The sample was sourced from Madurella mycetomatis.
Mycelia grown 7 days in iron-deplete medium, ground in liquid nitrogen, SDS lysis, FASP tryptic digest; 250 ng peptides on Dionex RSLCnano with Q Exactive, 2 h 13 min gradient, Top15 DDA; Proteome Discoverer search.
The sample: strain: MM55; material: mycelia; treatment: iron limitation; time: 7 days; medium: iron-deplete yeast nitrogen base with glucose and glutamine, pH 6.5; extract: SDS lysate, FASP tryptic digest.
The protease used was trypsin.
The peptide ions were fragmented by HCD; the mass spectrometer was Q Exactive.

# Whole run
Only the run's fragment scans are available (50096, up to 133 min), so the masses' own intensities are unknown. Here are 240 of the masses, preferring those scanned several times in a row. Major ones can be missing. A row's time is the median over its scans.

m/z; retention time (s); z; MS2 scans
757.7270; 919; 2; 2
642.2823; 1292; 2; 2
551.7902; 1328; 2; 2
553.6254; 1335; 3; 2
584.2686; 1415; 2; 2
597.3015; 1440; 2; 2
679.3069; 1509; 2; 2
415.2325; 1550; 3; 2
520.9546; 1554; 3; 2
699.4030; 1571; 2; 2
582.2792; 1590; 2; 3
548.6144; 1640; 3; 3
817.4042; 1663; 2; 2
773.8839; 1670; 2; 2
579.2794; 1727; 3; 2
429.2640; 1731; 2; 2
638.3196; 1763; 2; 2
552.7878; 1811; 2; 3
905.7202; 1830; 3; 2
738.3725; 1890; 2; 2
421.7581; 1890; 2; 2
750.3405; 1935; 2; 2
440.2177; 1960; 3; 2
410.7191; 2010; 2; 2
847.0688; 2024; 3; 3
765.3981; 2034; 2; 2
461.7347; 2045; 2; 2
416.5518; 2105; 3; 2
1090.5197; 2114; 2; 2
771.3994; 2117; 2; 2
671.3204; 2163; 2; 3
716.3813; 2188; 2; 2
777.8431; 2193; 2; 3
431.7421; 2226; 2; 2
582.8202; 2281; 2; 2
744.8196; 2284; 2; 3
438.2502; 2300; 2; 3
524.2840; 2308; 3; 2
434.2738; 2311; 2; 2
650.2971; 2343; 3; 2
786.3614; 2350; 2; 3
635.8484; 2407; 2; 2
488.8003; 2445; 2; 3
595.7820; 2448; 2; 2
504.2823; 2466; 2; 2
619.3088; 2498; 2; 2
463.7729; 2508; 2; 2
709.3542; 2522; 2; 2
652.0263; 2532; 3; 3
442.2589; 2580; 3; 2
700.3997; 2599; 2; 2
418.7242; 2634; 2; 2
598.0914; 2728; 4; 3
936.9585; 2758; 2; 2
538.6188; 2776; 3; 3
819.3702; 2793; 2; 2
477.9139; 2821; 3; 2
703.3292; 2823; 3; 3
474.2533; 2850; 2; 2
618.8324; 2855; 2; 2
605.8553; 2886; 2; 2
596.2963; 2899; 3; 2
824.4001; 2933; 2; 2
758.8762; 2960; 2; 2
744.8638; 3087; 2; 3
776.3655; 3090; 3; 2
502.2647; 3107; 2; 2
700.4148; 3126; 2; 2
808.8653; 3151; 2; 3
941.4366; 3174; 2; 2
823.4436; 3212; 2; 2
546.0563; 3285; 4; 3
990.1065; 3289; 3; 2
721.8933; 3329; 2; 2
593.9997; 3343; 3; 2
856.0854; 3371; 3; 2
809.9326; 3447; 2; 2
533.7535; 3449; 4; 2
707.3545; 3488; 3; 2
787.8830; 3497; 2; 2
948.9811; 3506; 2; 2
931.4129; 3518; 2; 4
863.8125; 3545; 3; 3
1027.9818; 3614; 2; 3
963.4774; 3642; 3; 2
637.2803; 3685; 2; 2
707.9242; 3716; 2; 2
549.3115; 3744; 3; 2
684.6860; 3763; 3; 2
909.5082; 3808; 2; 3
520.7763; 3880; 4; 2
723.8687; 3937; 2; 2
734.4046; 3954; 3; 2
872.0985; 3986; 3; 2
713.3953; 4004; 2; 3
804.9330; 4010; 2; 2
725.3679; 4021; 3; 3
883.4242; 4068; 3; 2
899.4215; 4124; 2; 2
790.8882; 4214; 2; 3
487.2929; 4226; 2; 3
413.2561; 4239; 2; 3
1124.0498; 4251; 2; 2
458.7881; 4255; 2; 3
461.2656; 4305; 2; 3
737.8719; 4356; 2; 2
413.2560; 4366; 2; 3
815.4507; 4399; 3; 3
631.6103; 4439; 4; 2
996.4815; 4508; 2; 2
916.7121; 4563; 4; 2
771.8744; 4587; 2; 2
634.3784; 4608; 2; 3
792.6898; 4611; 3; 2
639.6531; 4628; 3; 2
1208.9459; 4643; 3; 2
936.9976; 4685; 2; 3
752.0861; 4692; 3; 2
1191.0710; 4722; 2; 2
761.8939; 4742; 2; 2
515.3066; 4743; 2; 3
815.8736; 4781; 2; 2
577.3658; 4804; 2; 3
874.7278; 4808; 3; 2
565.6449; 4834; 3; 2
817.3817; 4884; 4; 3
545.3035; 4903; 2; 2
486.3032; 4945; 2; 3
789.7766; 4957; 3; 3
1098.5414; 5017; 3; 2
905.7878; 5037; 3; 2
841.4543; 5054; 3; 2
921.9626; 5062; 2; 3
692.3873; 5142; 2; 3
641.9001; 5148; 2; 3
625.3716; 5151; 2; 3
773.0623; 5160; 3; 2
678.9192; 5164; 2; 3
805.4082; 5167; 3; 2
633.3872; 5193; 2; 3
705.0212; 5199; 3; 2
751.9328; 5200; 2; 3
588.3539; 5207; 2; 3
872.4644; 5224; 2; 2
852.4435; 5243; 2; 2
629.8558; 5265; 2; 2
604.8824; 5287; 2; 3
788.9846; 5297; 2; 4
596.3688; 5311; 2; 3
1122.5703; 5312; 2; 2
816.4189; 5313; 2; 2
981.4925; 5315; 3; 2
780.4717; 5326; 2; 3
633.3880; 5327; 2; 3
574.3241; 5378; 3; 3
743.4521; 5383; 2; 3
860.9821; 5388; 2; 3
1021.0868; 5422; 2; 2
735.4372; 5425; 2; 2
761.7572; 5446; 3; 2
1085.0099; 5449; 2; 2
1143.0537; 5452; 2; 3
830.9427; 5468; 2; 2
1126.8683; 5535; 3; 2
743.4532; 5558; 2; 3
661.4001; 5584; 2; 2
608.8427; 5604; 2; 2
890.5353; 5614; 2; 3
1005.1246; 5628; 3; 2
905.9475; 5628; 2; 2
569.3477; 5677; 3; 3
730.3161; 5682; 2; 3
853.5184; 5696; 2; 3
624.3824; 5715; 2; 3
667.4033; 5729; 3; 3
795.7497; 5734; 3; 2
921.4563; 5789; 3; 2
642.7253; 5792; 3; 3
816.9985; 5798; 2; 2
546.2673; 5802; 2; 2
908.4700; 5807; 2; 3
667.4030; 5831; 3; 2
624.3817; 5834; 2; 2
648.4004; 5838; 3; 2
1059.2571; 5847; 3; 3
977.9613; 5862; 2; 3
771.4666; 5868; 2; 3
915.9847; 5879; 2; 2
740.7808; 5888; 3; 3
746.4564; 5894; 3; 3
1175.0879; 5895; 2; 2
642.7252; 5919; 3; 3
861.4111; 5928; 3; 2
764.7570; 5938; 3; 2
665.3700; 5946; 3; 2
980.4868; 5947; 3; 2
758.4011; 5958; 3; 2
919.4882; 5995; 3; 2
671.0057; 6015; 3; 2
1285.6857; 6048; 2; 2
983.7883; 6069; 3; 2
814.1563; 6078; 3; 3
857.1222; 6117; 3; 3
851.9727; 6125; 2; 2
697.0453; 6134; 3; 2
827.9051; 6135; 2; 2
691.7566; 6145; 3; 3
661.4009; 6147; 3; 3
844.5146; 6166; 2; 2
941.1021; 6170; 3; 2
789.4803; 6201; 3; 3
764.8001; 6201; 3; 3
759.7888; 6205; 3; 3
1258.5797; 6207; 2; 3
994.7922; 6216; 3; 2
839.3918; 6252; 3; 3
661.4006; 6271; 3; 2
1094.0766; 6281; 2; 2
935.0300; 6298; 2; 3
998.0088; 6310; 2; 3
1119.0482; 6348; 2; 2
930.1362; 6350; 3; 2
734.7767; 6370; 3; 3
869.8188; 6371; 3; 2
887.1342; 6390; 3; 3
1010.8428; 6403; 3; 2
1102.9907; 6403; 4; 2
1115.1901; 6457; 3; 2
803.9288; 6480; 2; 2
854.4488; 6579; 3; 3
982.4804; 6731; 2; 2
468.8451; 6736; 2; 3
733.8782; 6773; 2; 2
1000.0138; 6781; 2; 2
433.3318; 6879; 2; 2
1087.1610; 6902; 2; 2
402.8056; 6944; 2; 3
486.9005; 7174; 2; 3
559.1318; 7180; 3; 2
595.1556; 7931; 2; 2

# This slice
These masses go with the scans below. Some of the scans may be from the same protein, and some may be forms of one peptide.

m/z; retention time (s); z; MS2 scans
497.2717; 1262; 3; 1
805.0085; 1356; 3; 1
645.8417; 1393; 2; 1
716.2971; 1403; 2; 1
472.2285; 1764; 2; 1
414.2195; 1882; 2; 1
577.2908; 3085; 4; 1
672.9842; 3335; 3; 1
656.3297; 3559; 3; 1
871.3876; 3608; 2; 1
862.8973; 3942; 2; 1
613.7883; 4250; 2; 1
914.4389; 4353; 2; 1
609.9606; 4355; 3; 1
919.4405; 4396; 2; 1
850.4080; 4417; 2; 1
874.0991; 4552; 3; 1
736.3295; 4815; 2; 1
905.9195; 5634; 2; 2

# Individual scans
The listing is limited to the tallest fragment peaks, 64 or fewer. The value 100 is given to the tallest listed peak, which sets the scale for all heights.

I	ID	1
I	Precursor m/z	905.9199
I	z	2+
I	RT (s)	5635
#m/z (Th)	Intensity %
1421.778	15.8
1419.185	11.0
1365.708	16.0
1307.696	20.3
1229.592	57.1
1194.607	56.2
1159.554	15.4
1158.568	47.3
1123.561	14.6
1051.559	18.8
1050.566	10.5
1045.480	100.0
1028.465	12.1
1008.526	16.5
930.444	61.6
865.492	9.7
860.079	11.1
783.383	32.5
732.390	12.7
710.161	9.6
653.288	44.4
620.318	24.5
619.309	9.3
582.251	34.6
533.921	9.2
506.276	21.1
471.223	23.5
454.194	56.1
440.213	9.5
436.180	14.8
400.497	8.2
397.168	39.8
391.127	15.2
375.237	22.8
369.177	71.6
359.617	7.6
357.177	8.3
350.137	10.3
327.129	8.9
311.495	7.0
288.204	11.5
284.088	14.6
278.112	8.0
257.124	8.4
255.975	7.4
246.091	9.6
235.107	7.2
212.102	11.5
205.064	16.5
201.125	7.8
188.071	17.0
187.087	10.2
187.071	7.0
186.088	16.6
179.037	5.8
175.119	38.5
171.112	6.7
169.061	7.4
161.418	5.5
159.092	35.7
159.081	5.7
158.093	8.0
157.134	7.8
Hits:
1. (pyro)-QGDLGQAIDFYNMSLR (prob. 90%)
Protein: Heat shock protein sti1 (MMYC01_203500, A0A175W6P7)
Fragment matches: y1-NH3 = 158.093; b2 = 169.061; int(LG) = 171.112; y1 = 175.119; int(GQ) = 186.088; int(SL) = 201.125; int(NM) = 246.091; int(GQA) = 257.124; int(YN) = 278.112; b3 = 284.088; y2 = 288.204; a4 = 369.177; y3 = 375.237; b4 = 397.168; b5-H2O = 436.180; b5 = 454.194; y4 = 506.276; b6 = 582.251; y5 = 620.318; b7 = 653.288; y6 = 783.383; y7 = 930.444; b10 = 1028.465; y8 = 1045.480; y9 = 1158.568; y10 = 1229.592
Probable second peptide in the scan: M(ox)GADLIADYIISEVER/2 at m/z 905.95, with b2 = 205.064; b4 = 391.127; y5 = 619.309; y6 = 732.390; y9 = 1123.561; y10 = 1194.607

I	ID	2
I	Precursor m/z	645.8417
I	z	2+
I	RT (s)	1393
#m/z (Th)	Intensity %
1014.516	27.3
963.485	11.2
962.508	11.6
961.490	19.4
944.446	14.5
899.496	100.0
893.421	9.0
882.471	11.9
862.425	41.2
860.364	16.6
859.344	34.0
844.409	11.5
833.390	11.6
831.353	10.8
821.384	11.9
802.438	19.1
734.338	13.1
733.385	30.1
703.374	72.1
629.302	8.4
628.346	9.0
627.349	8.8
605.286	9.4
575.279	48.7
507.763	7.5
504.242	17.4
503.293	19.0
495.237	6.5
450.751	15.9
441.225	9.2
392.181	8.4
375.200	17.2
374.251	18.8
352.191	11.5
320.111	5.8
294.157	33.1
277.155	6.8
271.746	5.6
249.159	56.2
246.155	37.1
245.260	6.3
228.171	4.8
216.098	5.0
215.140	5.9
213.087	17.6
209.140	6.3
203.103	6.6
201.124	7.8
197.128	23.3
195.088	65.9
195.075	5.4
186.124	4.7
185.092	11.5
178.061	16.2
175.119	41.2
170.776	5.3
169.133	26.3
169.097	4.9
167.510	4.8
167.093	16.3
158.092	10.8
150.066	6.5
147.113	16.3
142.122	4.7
Hits:
1. YIDPVKAEEAR (prob. 90%)
Protein: Heat shock protein sti1 (MMYC01_203500, A0A175W6P7)
Fragment matches: y1-NH3 = 158.092; int(PV-CO) = 169.133; y1 = 175.119; int(DP-CO) = 185.092; int(PV) = 197.128; int(DP) = 213.087; int(VK) = 228.171; y2 = 246.155; a2 = 249.159; b2 = 277.155; y6++ = 352.191; y3 = 375.200; b3 = 392.181; y4 = 504.242; y9++ = 507.763; y5 = 575.279; y6 = 703.374; y7 = 802.438; y8-NH3 = 882.471; y8 = 899.496; y9 = 1014.516

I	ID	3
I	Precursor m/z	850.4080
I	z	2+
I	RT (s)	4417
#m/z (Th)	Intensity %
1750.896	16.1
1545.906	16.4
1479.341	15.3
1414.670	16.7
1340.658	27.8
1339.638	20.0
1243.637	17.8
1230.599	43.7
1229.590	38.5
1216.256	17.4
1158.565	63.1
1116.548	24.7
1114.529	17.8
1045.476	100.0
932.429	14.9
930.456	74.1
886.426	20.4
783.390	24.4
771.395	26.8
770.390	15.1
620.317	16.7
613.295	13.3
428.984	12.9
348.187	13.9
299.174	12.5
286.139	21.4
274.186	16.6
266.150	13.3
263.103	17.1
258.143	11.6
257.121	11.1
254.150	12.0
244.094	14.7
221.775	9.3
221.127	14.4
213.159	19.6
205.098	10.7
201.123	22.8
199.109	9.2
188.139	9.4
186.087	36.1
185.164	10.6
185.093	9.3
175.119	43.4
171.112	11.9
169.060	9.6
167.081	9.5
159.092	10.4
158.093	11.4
Relative to scan 1, this peptide measures about 111.02 Da lighter. Recurring here: that scan's y1, y5, y6, y7, y8, y9 and y10. Moved by the same mass: scan 1's b4 to 286.139 (b3 here).
Hits:
1. GDLGQAIDFYNMSLR (prob. 99%)
Protein: Heat shock protein sti1 (MMYC01_203500, A0A175W6P7)
Fragment matches: y1-NH3 = 158.093; int(LG) = 171.112; y1 = 175.119; int(GQ) = 186.087; int(SL) = 201.123; a3 = 258.143; int(DF) = 263.103; b3 = 286.139; y5 = 620.317; y6 = 783.390; y7 = 930.456; y8 = 1045.476; y9 = 1158.565; y10 = 1229.590; y10 isotope = 1230.599; y11-H2O = 1339.638; y12 = 1414.670

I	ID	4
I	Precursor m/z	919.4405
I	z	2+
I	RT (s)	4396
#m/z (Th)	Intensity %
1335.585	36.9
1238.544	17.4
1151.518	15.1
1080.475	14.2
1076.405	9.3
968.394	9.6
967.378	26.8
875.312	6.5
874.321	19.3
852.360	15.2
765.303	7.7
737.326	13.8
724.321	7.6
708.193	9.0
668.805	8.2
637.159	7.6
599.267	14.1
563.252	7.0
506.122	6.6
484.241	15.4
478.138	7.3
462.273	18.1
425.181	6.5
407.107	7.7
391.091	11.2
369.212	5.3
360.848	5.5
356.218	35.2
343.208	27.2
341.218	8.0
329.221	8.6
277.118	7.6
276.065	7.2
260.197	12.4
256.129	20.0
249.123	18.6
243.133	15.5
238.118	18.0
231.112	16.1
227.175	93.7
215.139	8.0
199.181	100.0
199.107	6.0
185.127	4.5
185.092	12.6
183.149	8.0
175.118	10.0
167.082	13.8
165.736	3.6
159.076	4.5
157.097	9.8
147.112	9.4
Hits:
1. LLEFPSALDDC(cam)DMAIK (prob. 99%)
Protein: Heat shock protein sti1 (MMYC01_203500, A0A175W6P7)
Fragment matches: y1 = 147.112; int(PS-CO) = 157.097; int(SA) = 159.076; int(PS-H2O) = 167.082; int(PS) = 185.092; int(AL) = 185.127; a2 = 199.181; int(LE-CO) = 215.139; b2 = 227.175; int(PSA-H2O) = 238.118; int(LE) = 243.133; int(EF-CO) = 249.123; int(PSA) = 256.129; y2 = 260.197; int(DC(cam)) = 276.065; int(EF) = 277.118; b3 = 356.218; int(PSAL) = 369.212; int(DDC(cam)) = 391.091; int(C(cam)DM) = 407.107; y4 = 462.273; int(C(cam)DMA) = 478.138; int(PSALD) = 484.241; int(PSALDD) = 599.267; y6 = 737.326; y7 = 852.360; y8 = 967.378; y9 = 1080.475; y10 = 1151.518; y11 = 1238.544; y12 = 1335.585

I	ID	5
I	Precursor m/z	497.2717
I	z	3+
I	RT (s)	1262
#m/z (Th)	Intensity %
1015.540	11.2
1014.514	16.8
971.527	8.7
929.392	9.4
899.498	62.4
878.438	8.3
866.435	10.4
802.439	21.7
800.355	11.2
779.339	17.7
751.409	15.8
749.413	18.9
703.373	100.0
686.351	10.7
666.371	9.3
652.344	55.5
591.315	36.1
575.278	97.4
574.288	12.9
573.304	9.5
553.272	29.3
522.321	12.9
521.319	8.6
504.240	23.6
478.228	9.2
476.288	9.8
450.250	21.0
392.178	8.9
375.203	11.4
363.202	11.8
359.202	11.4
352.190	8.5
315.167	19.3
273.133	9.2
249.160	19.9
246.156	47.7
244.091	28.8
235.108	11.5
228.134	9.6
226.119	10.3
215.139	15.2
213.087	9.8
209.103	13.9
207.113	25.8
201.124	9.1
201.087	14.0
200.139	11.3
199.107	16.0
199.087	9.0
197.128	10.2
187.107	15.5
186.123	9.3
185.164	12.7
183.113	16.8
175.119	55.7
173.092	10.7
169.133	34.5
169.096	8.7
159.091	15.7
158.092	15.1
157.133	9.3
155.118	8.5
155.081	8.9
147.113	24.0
Relative to scan 2, the neutral mass is about 199.12 Da heavier. Recurring here: scan 2's y3, y4, y5, y6, y6++, y7, y8 and y9. Shifted by that mass: scan 2's b2 to 476.288 (b4 here), b3 to 591.315 (b5 here).
Hits:
1. KAYIDPVKAEEAR (prob. 99%)
Protein: Heat shock protein sti1 (MMYC01_203500, A0A175W6P7)
Fragment matches: y1-NH3 = 158.092; int(PV-CO) = 169.133; int(AE-CO) = 173.092; y1 = 175.119; b2-NH3 = 183.113; int(PV) = 197.128; b2 = 200.139; int(AE) = 201.087; int(AY-CO) = 207.113; int(DP) = 213.087; int(AY) = 235.108; y2 = 246.156; y6++ = 352.190; b3 = 363.202; y3 = 375.203; y8++ = 450.250; b4 = 476.288; y4 = 504.240; b5-H2O = 573.304; b5-NH3 = 574.288; y5 = 575.278; b5 = 591.315; y6-NH3 = 686.351; y6 = 703.373; y7 = 802.439; y8 = 899.498; y9 = 1014.514

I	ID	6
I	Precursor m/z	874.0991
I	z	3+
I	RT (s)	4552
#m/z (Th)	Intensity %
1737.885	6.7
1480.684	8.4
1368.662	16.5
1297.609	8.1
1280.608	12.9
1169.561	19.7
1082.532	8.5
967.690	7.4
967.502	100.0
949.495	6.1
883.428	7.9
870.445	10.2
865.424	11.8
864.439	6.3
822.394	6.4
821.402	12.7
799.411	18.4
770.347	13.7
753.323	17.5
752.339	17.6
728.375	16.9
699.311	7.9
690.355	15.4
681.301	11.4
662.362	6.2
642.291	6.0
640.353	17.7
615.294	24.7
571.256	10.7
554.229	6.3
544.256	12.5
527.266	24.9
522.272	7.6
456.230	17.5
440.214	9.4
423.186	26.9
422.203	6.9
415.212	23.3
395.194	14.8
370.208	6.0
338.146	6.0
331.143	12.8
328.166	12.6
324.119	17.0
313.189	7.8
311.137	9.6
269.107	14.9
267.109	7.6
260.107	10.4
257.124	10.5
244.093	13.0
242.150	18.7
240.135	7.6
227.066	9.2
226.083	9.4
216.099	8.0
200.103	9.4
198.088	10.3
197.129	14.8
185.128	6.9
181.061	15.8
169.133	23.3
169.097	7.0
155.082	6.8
Hits:
1. QDPVMQAILQQAQSDPAALAEHMK (prob. 99%)
Protein: Heat shock protein sti1 (MMYC01_203500, A0A175W6P7)
Fragment matches: int(PA) = 169.097; int(PV-CO) = 169.133; int(AI) = 185.128; int(PV) = 197.129; int(QA) = 200.103; a2 = 216.099; b2-H2O = 226.083; b2-NH3 = 227.066; int(PAA) = 240.135; int(LQ) = 242.150; b2 = 244.093; int(QQ) = 257.124; int(MQ) = 260.107; int(EH) = 267.109; int(HM) = 269.107; int(QAI) = 313.189; b3-NH3 = 324.119; int(MQA) = 331.143; int(AEH) = 338.146; int(LQQ) = 370.208; y3 = 415.212; b4-H2O = 422.203; b4-NH3 = 423.186; b4 = 440.214; int(PVMQ) = 456.230; int(PVMQA) = 527.266; y4 = 544.256; b5-NH3 = 554.229; b5 = 571.256; y5 = 615.294; int(PVMQAI) = 640.353; b6-H2O = 681.301; b6 = 699.311; y6 = 728.375; b7-H2O = 752.339; b7-NH3 = 753.323; b7 = 770.347; y7 = 799.411; b8-H2O = 865.424; y8 = 870.445; b8 = 883.428; y9-H2O = 949.495; y9 = 967.502; y10 = 1082.532; y11 = 1169.561; y12-NH3 = 1280.608; y12 = 1297.609; y13 = 1368.662

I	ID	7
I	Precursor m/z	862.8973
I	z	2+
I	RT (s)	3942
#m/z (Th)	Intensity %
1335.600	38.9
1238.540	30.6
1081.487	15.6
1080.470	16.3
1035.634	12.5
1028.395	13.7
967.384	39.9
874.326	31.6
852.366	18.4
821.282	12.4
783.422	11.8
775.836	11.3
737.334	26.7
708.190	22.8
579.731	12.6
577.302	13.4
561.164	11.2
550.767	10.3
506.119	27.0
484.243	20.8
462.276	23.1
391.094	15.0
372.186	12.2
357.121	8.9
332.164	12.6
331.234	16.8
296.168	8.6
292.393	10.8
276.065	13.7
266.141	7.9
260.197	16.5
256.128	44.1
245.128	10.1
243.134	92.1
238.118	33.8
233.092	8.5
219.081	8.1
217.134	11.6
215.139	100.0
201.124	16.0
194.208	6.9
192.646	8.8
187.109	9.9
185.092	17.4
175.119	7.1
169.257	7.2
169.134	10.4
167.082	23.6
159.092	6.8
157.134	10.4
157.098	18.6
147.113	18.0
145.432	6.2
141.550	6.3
Relative to scan 4, the neutral mass is about 113.09 Da lighter. Shared peaks include that scan's y2, y4, y6, y7, y8, y9, y11 and y12. Moved by the same mass: that scan's b3 to 243.134 (b2 here).
Hits:
1. LEFPSALDDC(cam)DMAIK (prob. 99%)
Protein: Heat shock protein sti1 (MMYC01_203500, A0A175W6P7)
Fragment matches: y1 = 147.113; int(PS-CO) = 157.098; int(PS-H2O) = 167.082; int(PS) = 185.092; a2 = 215.139; int(FP-CO) = 217.134; int(PSA-H2O) = 238.118; b2 = 243.134; int(FP) = 245.128; int(PSA) = 256.128; y2 = 260.197; int(DC(cam)) = 276.065; y3 = 331.234; int(DDC(cam)) = 391.094; y4 = 462.276; int(PSALD) = 484.243; int(DDC(cam)D) = 506.119; y5 = 577.302; y6 = 737.334; y7 = 852.366; y8 = 967.384; y9 = 1080.470; y11 = 1238.540; y12 = 1335.600

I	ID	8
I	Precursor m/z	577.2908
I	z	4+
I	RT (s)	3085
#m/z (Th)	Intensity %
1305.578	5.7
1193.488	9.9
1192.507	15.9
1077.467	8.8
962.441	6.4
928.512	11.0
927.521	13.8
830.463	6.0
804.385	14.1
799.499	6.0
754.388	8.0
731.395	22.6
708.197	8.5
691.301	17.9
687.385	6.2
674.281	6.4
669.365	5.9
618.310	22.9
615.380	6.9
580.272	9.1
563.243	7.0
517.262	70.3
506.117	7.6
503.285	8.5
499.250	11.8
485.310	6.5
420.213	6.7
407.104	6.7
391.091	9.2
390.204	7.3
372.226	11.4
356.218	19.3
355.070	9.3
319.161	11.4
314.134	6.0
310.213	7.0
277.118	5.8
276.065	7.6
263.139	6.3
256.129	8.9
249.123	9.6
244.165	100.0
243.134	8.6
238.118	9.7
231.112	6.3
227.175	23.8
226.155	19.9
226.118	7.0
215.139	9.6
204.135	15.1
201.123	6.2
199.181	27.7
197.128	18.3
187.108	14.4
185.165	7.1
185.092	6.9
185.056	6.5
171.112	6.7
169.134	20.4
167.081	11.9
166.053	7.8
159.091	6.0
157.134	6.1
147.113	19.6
Against scan 4, the neutral mass is about 468.27 Da heavier. The peaks in common include scan 4's b2, b3 and y1.
Hits:
1. LLEFPSALDDC(cam)DMAIKKDPK (prob. 90%)
Protein: Heat shock protein sti1 (MMYC01_203500, A0A175W6P7)
Fragment matches: y1 = 147.113; a2 = 199.181; y2-H2O = 226.155; b2 = 227.175; int(PSA-H2O) = 238.118; y2 = 244.165; int(PSA) = 256.129; b3 = 356.218; int(KKD) = 372.226; int(LEF) = 390.204; int(DDC(cam)) = 391.091; int(C(cam)DM) = 407.104; int(IKKD) = 485.310; b4 = 503.285; int(DDC(cam)D) = 506.117; y5 = 615.380; b6-H2O = 669.365; y7 = 799.499

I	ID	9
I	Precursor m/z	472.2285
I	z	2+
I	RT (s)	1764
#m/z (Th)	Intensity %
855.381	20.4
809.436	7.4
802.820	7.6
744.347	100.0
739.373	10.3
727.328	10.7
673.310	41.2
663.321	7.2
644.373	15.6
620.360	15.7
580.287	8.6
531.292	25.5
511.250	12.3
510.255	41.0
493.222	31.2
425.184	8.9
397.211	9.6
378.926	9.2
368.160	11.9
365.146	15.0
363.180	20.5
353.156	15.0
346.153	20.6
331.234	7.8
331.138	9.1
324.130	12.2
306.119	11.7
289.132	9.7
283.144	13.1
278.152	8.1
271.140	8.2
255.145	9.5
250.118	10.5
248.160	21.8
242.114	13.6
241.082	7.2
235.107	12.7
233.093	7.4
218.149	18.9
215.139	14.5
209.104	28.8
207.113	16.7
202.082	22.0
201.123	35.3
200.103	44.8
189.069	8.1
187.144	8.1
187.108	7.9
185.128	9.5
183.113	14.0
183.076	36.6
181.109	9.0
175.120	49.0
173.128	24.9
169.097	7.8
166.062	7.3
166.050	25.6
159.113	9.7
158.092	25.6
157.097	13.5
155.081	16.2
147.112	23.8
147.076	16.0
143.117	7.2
Hits:
1. AQAYFGMR (prob. 98%)
Protein: Heat shock protein sti1 (MMYC01_203500, A0A175W6P7)
Fragment matches: y1-NH3 = 158.092; y1 = 175.120; b2-NH3 = 183.076; int(GM) = 189.069; b2 = 200.103; int(AY-CO) = 207.113; int(AY) = 235.107; b3 = 271.140; y2-NH3 = 289.132; y3-NH3 = 346.153; y3 = 363.180; int(YFG) = 368.160; y4-NH3 = 493.222; y4 = 510.255; y5 = 673.310; y6-NH3 = 727.328; y6 = 744.347; y7-NH3 = 855.381

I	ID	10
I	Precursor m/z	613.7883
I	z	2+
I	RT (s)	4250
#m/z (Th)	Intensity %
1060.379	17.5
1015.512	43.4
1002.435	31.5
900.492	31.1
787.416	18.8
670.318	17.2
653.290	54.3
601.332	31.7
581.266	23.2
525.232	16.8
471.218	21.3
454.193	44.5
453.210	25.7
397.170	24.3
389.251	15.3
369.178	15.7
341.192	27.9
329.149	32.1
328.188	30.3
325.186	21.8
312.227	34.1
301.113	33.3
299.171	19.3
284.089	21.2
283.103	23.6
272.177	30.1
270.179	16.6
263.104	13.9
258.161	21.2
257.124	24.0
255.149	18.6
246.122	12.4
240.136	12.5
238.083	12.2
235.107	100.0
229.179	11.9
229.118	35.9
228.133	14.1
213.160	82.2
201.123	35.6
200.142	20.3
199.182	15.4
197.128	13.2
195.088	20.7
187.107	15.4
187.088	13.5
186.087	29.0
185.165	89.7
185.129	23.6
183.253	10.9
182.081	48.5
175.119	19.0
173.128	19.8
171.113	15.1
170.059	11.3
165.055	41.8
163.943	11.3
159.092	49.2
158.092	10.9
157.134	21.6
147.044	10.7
Hits:
1. QGDLGQAIDFY (prob. 99%)
Protein: Heat shock protein sti1 (MMYC01_203500, A0A175W6P7)
Fragment matches: a2 = 158.092; y1 = 182.081; b2 = 186.087; int(GQA) = 257.124; b3-H2O = 283.103; b3-NH3 = 284.089; int(LGQ) = 299.171; b3 = 301.113; y2 = 329.149; b4-NH3 = 397.170; b5-H2O = 453.210; b5-NH3 = 454.193; b5 = 471.218; b6-H2O = 581.266; b7-NH3 = 653.290; b7 = 670.318

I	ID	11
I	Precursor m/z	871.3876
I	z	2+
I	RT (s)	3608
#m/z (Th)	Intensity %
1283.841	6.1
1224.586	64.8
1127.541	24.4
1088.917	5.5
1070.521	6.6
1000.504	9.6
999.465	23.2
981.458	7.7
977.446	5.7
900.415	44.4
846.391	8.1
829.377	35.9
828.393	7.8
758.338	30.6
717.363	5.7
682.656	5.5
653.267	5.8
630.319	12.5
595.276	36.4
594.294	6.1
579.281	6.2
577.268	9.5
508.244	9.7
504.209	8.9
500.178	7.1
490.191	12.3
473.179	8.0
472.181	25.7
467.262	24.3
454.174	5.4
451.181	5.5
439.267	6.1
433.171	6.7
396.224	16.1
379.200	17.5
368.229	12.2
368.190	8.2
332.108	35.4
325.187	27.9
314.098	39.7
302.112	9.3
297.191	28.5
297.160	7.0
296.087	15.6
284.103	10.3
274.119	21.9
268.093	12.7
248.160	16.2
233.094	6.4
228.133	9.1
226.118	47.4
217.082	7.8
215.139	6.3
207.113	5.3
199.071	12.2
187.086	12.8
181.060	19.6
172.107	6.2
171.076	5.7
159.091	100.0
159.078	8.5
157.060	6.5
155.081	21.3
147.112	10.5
Hits:
1. ESDWPGAVAAYSEMTK (prob. 99%)
Protein: Heat shock protein sti1 (MMYC01_203500, A0A175W6P7)
Fragment matches: y1 = 147.112; int(PG) = 155.081; Imm-W = 159.091; b2-H2O = 199.071; b2 = 217.082; int(PGA) = 226.118; int(GAV) = 228.133; int(MT) = 233.094; y2 = 248.160; int(DW-CO) = 274.119; int(DW) = 302.112; b3-H2O = 314.098; int(PGAV) = 325.187; b3 = 332.108; y3 = 379.200; int(PGAVA) = 396.224; int(AYSE) = 451.181; int(PGAVAA) = 467.262; b4-H2O = 500.178; y4 = 508.244; y5-H2O = 577.268; y5 = 595.276; y6 = 758.338; y7 = 829.377; y8 = 900.415; y10 = 1070.521; y11 = 1127.541; y12 = 1224.586

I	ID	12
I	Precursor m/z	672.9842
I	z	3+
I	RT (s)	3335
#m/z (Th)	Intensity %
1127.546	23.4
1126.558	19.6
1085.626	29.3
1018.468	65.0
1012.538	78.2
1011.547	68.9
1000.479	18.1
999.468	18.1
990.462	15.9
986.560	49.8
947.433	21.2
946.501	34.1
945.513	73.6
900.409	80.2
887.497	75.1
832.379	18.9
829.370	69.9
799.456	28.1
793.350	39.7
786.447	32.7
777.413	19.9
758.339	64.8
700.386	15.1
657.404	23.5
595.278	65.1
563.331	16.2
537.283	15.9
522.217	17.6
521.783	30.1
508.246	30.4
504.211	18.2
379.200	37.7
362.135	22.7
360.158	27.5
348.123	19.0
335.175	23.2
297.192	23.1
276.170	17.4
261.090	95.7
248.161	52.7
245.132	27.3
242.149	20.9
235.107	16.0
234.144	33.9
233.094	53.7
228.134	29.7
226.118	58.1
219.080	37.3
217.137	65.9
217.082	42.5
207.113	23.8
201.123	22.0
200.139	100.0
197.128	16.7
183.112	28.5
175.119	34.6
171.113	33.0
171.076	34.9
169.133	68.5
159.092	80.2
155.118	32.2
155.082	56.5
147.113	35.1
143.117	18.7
Against scan 11, this peptide measures about 275.17 Da heavier. Shared peaks include scan 11's y2, y3, y4, y5, y6, y7, y8 and y11.
Hits:
1. FKESDWPGAVAAYSEMTK (prob. 99%)
Protein: Heat shock protein sti1 (MMYC01_203500, A0A175W6P7)
Fragment matches: y1 = 147.113; Imm-W = 159.092; int(PGA) = 226.118; int(GAV) = 228.134; int(AVA) = 242.149; y2 = 248.161; b2 = 276.170; int(SEM) = 348.123; y3 = 379.200; y4 = 508.246; y5 = 595.278; y6 = 758.339; b6 = 793.350; y7 = 829.370; y8 = 900.409; b8 = 947.433; a9 = 990.462; y9 = 999.468; y9 isotope = 1000.479; b9 = 1018.468; y11 = 1127.546

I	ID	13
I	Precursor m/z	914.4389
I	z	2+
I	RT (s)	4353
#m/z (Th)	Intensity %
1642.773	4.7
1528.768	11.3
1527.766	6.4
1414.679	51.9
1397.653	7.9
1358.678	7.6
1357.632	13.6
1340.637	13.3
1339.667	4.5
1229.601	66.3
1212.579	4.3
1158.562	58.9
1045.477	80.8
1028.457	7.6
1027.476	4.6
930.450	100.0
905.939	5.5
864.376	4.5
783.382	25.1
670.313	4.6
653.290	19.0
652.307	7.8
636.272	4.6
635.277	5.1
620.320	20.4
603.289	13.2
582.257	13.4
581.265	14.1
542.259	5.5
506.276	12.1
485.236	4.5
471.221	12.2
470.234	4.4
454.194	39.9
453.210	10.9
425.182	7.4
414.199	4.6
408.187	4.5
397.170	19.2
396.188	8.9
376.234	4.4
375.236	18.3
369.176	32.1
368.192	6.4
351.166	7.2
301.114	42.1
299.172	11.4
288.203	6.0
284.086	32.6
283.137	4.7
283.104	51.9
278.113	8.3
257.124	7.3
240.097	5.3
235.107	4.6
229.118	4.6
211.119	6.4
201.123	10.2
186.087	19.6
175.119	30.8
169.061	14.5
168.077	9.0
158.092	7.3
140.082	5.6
Compared with scan 1, the neutral mass is about 17.04 Da heavier. Shared peaks include that scan's y2, y3, y4, y5, y6, y7, y9 and y10. Moved by the same mass: that scan's b4 to 414.199, b5 to 471.221, b7 to 670.313.
Hits:
1. QGDLGQAIDFYNMSLR (prob. 99%)
Protein: Heat shock protein sti1 (MMYC01_203500, A0A175W6P7)
Fragment matches: a2 = 158.092; b2-H2O = 168.077; b2-NH3 = 169.061; y1 = 175.119; b2 = 186.087; int(SL) = 201.123; int(DL) = 229.118; int(GQA) = 257.124; int(YN) = 278.113; b3-H2O = 283.104; b3-NH3 = 284.086; y2 = 288.203; int(LGQ) = 299.172; b3 = 301.114; y3 = 375.236; b4-H2O = 396.188; b4-NH3 = 397.170; b4 = 414.199; int(FYN) = 425.182; b5-H2O = 453.210; b5-NH3 = 454.194; b5 = 471.221; y4 = 506.276; b6-H2O = 581.265; b6-NH3 = 582.257; y5-NH3 = 603.289; y5 = 620.320; b7-H2O = 652.307; b7-NH3 = 653.290; b7 = 670.313; y6 = 783.382; y7 = 930.450; b10-H2O = 1027.476; y9 = 1158.562; y10-NH3 = 1212.579; y10 = 1229.601; y11-NH3 = 1340.637; y12-NH3 = 1397.653; y12 = 1414.679; y13 = 1527.766; y13 isotope = 1528.768

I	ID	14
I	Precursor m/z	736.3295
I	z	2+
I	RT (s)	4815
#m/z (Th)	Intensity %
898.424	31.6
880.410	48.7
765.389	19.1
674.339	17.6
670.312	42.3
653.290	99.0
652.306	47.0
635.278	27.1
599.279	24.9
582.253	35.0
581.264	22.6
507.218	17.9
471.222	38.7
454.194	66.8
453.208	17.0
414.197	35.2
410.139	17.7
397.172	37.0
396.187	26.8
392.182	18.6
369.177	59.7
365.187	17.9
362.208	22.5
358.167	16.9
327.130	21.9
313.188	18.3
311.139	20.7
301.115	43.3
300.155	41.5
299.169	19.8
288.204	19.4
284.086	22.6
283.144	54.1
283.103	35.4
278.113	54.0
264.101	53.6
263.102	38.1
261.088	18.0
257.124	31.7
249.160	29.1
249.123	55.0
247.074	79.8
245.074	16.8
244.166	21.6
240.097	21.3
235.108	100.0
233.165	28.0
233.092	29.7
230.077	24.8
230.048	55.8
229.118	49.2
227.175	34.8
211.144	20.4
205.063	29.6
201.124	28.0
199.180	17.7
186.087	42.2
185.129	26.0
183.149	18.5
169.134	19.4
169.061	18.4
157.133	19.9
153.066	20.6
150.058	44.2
Compared with scan 10, this peptide measures about 245.08 Da heavier. The peaks in common include scan 10's b2, b3, b5 and b7.
Hits:
1. QGDLGQAIDFYNM (prob. 99%)
Protein: Heat shock protein sti1 (MMYC01_203500, A0A175W6P7)
Fragment matches: y1 = 150.058; int(AI-CO) = 157.133; b2-NH3 = 169.061; int(AI) = 185.129; b2 = 186.087; int(DL-CO) = 201.124; int(DL) = 229.118; int(DF-CO) = 235.108; y2-NH3 = 247.074; int(GQA) = 257.124; int(DF) = 263.102; y2 = 264.101; int(YN) = 278.113; b3-H2O = 283.103; int(FY-CO) = 283.144; b3-NH3 = 284.086; int(LGQ) = 299.169; int(AID) = 300.155; b3 = 301.115; int(FY) = 311.139; int(QAI) = 313.188; b4-H2O = 396.187; b4-NH3 = 397.172; y3-NH3 = 410.139; b4 = 414.197; b5-H2O = 453.208; b5-NH3 = 454.194; b5 = 471.222; b6-H2O = 581.264; b6-NH3 = 582.253; b6 = 599.279; b7-H2O = 652.306; b7-NH3 = 653.290; b7 = 670.312; b8-H2O = 765.389; b9-H2O = 880.410; b9 = 898.424

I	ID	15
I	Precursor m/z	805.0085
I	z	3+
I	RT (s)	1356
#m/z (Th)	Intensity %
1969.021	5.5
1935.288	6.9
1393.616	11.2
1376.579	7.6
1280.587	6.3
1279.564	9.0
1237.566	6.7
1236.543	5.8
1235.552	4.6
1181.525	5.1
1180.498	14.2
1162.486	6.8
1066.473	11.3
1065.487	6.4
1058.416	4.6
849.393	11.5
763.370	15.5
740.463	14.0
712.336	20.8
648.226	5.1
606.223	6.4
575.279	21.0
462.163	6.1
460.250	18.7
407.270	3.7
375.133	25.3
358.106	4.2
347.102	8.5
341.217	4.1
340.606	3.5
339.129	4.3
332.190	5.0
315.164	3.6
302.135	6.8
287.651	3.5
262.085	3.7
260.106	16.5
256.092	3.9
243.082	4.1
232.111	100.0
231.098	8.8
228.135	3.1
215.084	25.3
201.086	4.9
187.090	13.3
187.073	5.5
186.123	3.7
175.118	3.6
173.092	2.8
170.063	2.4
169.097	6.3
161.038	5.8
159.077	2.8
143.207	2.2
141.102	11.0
Hits:
1. C(cam)VDAC(cam)TEALNVDSEHHN(deam)GANAK (prob. 99%)
Protein: Heat shock protein sti1 (MMYC01_203500, A0A175W6P7)
Fragment matches: int(DA-CO) = 159.077; int(EA-CO) = 173.092; int(DA) = 187.073; int(EA) = 201.086; int(LN) = 228.135; int(TE) = 231.098; a2 = 232.111; b2 = 260.106; int(C(cam)T) = 262.085; int(TEA) = 302.135; y3-NH3 = 315.164; y3 = 332.190; int(DAC(cam)) = 347.102; b3 = 375.133; y5 = 460.250; int(AC(cam)TE) = 462.163; y6 = 575.279; y7 = 712.336; y8 = 849.393; y11-H2O = 1162.486; y11 = 1180.498; y12 = 1279.564; y13-NH3 = 1376.579; y13 = 1393.616

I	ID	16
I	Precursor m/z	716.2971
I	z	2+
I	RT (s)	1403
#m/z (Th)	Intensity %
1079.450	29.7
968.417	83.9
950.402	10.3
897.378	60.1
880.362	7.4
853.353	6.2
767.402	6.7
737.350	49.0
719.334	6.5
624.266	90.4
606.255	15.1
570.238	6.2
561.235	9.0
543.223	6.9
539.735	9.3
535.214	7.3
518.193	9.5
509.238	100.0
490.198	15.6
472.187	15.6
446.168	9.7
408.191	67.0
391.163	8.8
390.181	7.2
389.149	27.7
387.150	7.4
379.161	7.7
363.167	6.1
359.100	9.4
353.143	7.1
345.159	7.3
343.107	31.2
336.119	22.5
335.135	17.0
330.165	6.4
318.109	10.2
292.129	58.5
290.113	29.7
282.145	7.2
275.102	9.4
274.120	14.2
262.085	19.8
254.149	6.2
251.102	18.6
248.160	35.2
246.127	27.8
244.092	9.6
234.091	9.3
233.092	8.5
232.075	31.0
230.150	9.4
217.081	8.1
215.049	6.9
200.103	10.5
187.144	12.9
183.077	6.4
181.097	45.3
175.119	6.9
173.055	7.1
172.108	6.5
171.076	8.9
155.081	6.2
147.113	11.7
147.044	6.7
Hits:
1. GDYQAC(cam)IDTC(cam)TK (prob. 99%)
Protein: Heat shock protein sti1 (MMYC01_203500, A0A175W6P7)
Fragment matches: y1 = 147.113; int(QA-CO) = 172.108; b2 = 173.055; int(QA) = 200.103; int(DT) = 217.081; y2-H2O = 230.150; int(AC(cam)) = 232.075; int(TC(cam)-CO) = 234.091; int(C(cam)I-CO) = 246.127; y2 = 248.160; int(TC(cam)) = 262.085; int(C(cam)I) = 274.120; int(YQ) = 292.129; b3-H2O = 318.109; int(IDT) = 330.165; b3 = 336.119; int(AC(cam)I) = 345.159; int(YQA) = 363.167; int(C(cam)ID) = 389.149; y3-H2O = 390.181; y3-NH3 = 391.163; y3 = 408.191; b4-H2O = 446.168; int(C(cam)IDT) = 490.198; y4 = 509.238; b5-NH3 = 518.193; b5 = 535.214; y9-H2O++ = 539.735; y5-H2O = 606.255; y5 = 624.266; y6-H2O = 719.334; y6 = 737.350; y7 = 897.378; y8-H2O = 950.402; y8 = 968.417; y9-NH3 = 1079.450

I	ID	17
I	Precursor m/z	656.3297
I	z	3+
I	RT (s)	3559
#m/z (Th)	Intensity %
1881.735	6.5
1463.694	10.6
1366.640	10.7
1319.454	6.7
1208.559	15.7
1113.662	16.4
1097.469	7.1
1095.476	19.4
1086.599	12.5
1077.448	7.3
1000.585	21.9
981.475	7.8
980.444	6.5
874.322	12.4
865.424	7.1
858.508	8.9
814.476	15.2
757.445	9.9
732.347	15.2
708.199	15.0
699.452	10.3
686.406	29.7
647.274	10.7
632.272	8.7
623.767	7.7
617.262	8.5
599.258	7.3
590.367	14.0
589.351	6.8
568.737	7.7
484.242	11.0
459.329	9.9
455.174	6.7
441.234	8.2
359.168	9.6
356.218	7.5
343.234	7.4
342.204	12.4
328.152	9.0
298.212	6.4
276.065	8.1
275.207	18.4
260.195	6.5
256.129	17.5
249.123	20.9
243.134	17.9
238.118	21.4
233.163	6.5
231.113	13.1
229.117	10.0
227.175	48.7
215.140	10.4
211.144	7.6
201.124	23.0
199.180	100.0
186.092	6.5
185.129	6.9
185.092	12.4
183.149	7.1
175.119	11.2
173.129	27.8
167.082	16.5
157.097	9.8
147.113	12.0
Hits:
1. LLEFPSALDDC(cam)DMAIKK at M+1 (prob. 99%)
Protein: Heat shock protein sti1 (MMYC01_203500, A0A175W6P7)
Fragment matches: y1 = 147.113; a2 = 199.180; b2 = 227.175; int(PSA-H2O) = 238.118; int(PSA) = 256.129; y2 = 275.207; b3 = 356.218; y4 = 459.329; int(PSALD) = 484.242; y5 = 590.367; y13++ = 732.347; y7 = 865.424; y8 = 980.444; y9 = 1095.476; y10 = 1208.559; y12 = 1366.640; y13 = 1463.694

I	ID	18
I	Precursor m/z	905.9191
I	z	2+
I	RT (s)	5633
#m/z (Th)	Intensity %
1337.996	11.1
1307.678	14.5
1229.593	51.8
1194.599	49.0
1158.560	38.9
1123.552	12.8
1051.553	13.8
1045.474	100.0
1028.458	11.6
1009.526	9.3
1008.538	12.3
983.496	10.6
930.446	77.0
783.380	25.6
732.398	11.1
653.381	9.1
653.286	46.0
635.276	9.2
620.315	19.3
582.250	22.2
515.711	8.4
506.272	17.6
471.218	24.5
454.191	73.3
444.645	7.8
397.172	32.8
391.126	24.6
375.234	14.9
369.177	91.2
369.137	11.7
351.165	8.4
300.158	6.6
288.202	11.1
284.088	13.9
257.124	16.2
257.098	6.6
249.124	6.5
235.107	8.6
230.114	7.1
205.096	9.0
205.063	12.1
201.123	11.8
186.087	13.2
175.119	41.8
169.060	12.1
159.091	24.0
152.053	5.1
Same precursor as scan 1 and at about the same time. Recurring here: that scan's y3, y4, y5, y6, y7, y8, y9 and y10.
Hits:
1. (pyro)-QGDLGQAIDFYNMSLR (prob. 90%)
Protein: Heat shock protein sti1 (MMYC01_203500, A0A175W6P7)
Fragment matches: b2 = 169.060; y1 = 175.119; int(GQ) = 186.087; int(SL) = 201.123; int(GQA) = 257.124; b3 = 284.088; y2 = 288.202; a4 = 369.177; y3 = 375.234; b4 = 397.172; b5 = 454.191; y4 = 506.272; b6 = 582.250; y5 = 620.315; b7-H2O = 635.276; b7 = 653.286; y6 = 783.380; y7 = 930.446; b10 = 1028.458; y8 = 1045.474; y9 = 1158.560; y10 = 1229.593
Probable second peptide in the scan: M(ox)GADLIADYIISEVER/2 at m/z 905.95, with b2 = 205.063; b4 = 391.126; y8 = 1008.538; y9 = 1123.552; y10 = 1194.599; y11 = 1307.678

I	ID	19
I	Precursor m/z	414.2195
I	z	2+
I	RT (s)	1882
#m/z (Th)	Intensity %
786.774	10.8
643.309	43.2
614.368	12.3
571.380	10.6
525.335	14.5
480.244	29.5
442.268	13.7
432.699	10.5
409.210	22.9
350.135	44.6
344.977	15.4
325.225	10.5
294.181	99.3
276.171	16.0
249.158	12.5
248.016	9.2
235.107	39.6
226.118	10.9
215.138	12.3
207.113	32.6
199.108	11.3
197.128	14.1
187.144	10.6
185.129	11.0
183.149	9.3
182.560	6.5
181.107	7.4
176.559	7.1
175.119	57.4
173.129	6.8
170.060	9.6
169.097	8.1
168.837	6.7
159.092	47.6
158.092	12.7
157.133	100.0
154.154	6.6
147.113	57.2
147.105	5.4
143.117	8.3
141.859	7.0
Hits:
1. ALYADFK (prob. 99%)
Protein: Heat shock protein sti1 (MMYC01_203500, A0A175W6P7)
Fragment matches: y1 = 147.113; a2 = 157.133; b2 = 185.129; int(YA-CO) = 207.113; int(YA) = 235.107; y2-H2O = 276.171; y2 = 294.181; int(YAD) = 350.135; y3 = 409.210; y4 = 480.244; y5 = 643.309

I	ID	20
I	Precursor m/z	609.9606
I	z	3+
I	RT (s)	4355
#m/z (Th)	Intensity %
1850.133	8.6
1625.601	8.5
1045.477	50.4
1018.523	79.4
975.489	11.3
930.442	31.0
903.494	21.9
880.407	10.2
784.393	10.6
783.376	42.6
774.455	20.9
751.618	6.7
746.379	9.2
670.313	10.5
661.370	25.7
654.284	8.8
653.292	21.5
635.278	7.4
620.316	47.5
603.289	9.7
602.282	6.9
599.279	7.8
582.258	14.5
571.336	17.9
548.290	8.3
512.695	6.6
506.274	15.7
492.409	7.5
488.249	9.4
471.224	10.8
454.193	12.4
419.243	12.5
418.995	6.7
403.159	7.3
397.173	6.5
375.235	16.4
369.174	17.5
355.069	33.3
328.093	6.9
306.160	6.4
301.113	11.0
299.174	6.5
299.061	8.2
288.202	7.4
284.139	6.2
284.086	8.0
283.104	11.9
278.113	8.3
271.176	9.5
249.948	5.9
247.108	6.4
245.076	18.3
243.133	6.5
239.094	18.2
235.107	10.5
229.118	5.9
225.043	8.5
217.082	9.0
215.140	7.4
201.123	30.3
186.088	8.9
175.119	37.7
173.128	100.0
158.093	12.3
The same neutral mass as scan 13, at another charge and at about the same time. Recurring here: that scan's b7, y1, y2, y3, y4, y5, y6 and y7.
Hits:
1. QGDLGQAIDFYNMSLR (prob. 99%)
Protein: Heat shock protein sti1 (MMYC01_203500, A0A175W6P7)
Fragment matches: a2 = 158.093; y1 = 175.119; b2 = 186.088; y2-NH3 = 271.176; b3-H2O = 283.104; b3-NH3 = 284.086; y2 = 288.202; b3 = 301.113; y3 = 375.235; b4-NH3 = 397.173; b5-NH3 = 454.193; b5 = 471.224; y4 = 506.274; b6-NH3 = 582.258; b6 = 599.279; y5-NH3 = 603.289; y5 = 620.316; b7-NH3 = 653.292; b7 = 670.313; y6 = 783.376; b9-H2O = 880.407; y7 = 930.442; b10 = 1045.477
Probable second peptide in the scan: TVDEILELMR/2 at m/z 609.82, with b2 = 201.123; y2 = 306.160; y3 = 419.243; y5 = 661.370; y6 = 774.455; y7 = 903.494; y8 = 1018.523

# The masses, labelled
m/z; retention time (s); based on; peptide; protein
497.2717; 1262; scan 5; KAYIDPVKAEEAR; Heat shock protein sti1 (A0A175W6P7)
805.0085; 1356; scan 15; C(cam)VDAC(cam)TEALNVDSEHHN(deam)GANAK; Heat shock protein sti1 (A0A175W6P7)
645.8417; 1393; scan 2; YIDPVKAEEAR; Heat shock protein sti1 (A0A175W6P7)
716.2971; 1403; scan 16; GDYQAC(cam)IDTC(cam)TK; Heat shock protein sti1 (A0A175W6P7)
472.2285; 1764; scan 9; AQAYFGMR; Heat shock protein sti1 (A0A175W6P7)
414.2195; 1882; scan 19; ALYADFK; Heat shock protein sti1 (A0A175W6P7)
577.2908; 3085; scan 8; LLEFPSALDDC(cam)DMAIKKDPK; Heat shock protein sti1 (A0A175W6P7)
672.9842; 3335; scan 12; FKESDWPGAVAAYSEMTK; Heat shock protein sti1 (A0A175W6P7)
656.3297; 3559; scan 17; LLEFPSALDDC(cam)DMAIKK at M+1; Heat shock protein sti1 (A0A175W6P7)
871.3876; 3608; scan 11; ESDWPGAVAAYSEMTK; Heat shock protein sti1 (A0A175W6P7)
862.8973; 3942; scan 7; LEFPSALDDC(cam)DMAIK; Heat shock protein sti1 (A0A175W6P7)
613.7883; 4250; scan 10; QGDLGQAIDFY; Heat shock protein sti1 (A0A175W6P7)
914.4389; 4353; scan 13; QGDLGQAIDFYNMSLR; Heat shock protein sti1 (A0A175W6P7)
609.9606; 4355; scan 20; QGDLGQAIDFYNMSLR; Heat shock protein sti1 (A0A175W6P7)
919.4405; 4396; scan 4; LLEFPSALDDC(cam)DMAIK; Heat shock protein sti1 (A0A175W6P7)
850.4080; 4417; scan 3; GDLGQAIDFYNMSLR; Heat shock protein sti1 (A0A175W6P7)
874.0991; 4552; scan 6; QDPVMQAILQQAQSDPAALAEHMK; Heat shock protein sti1 (A0A175W6P7)
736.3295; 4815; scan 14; QGDLGQAIDFYNM; Heat shock protein sti1 (A0A175W6P7)
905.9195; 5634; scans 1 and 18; (pyro)-QGDLGQAIDFYNMSLR; Heat shock protein sti1 (A0A175W6P7)

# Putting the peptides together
- Scans 1, 2, 3, 4, 5, 6, 7, 8, 9, 10, 11, 12, 13, 14, 15, 16, 17, 18, 19 and 20: 17 peptides of Heat shock protein sti1 (MMYC01_203500, A0A175W6P7). These scans cover residues 308-319, 326-332, 348-363, 387-399, 406-423, 442-461, 470-477, 482-503 and 543-566 of its 587 residues.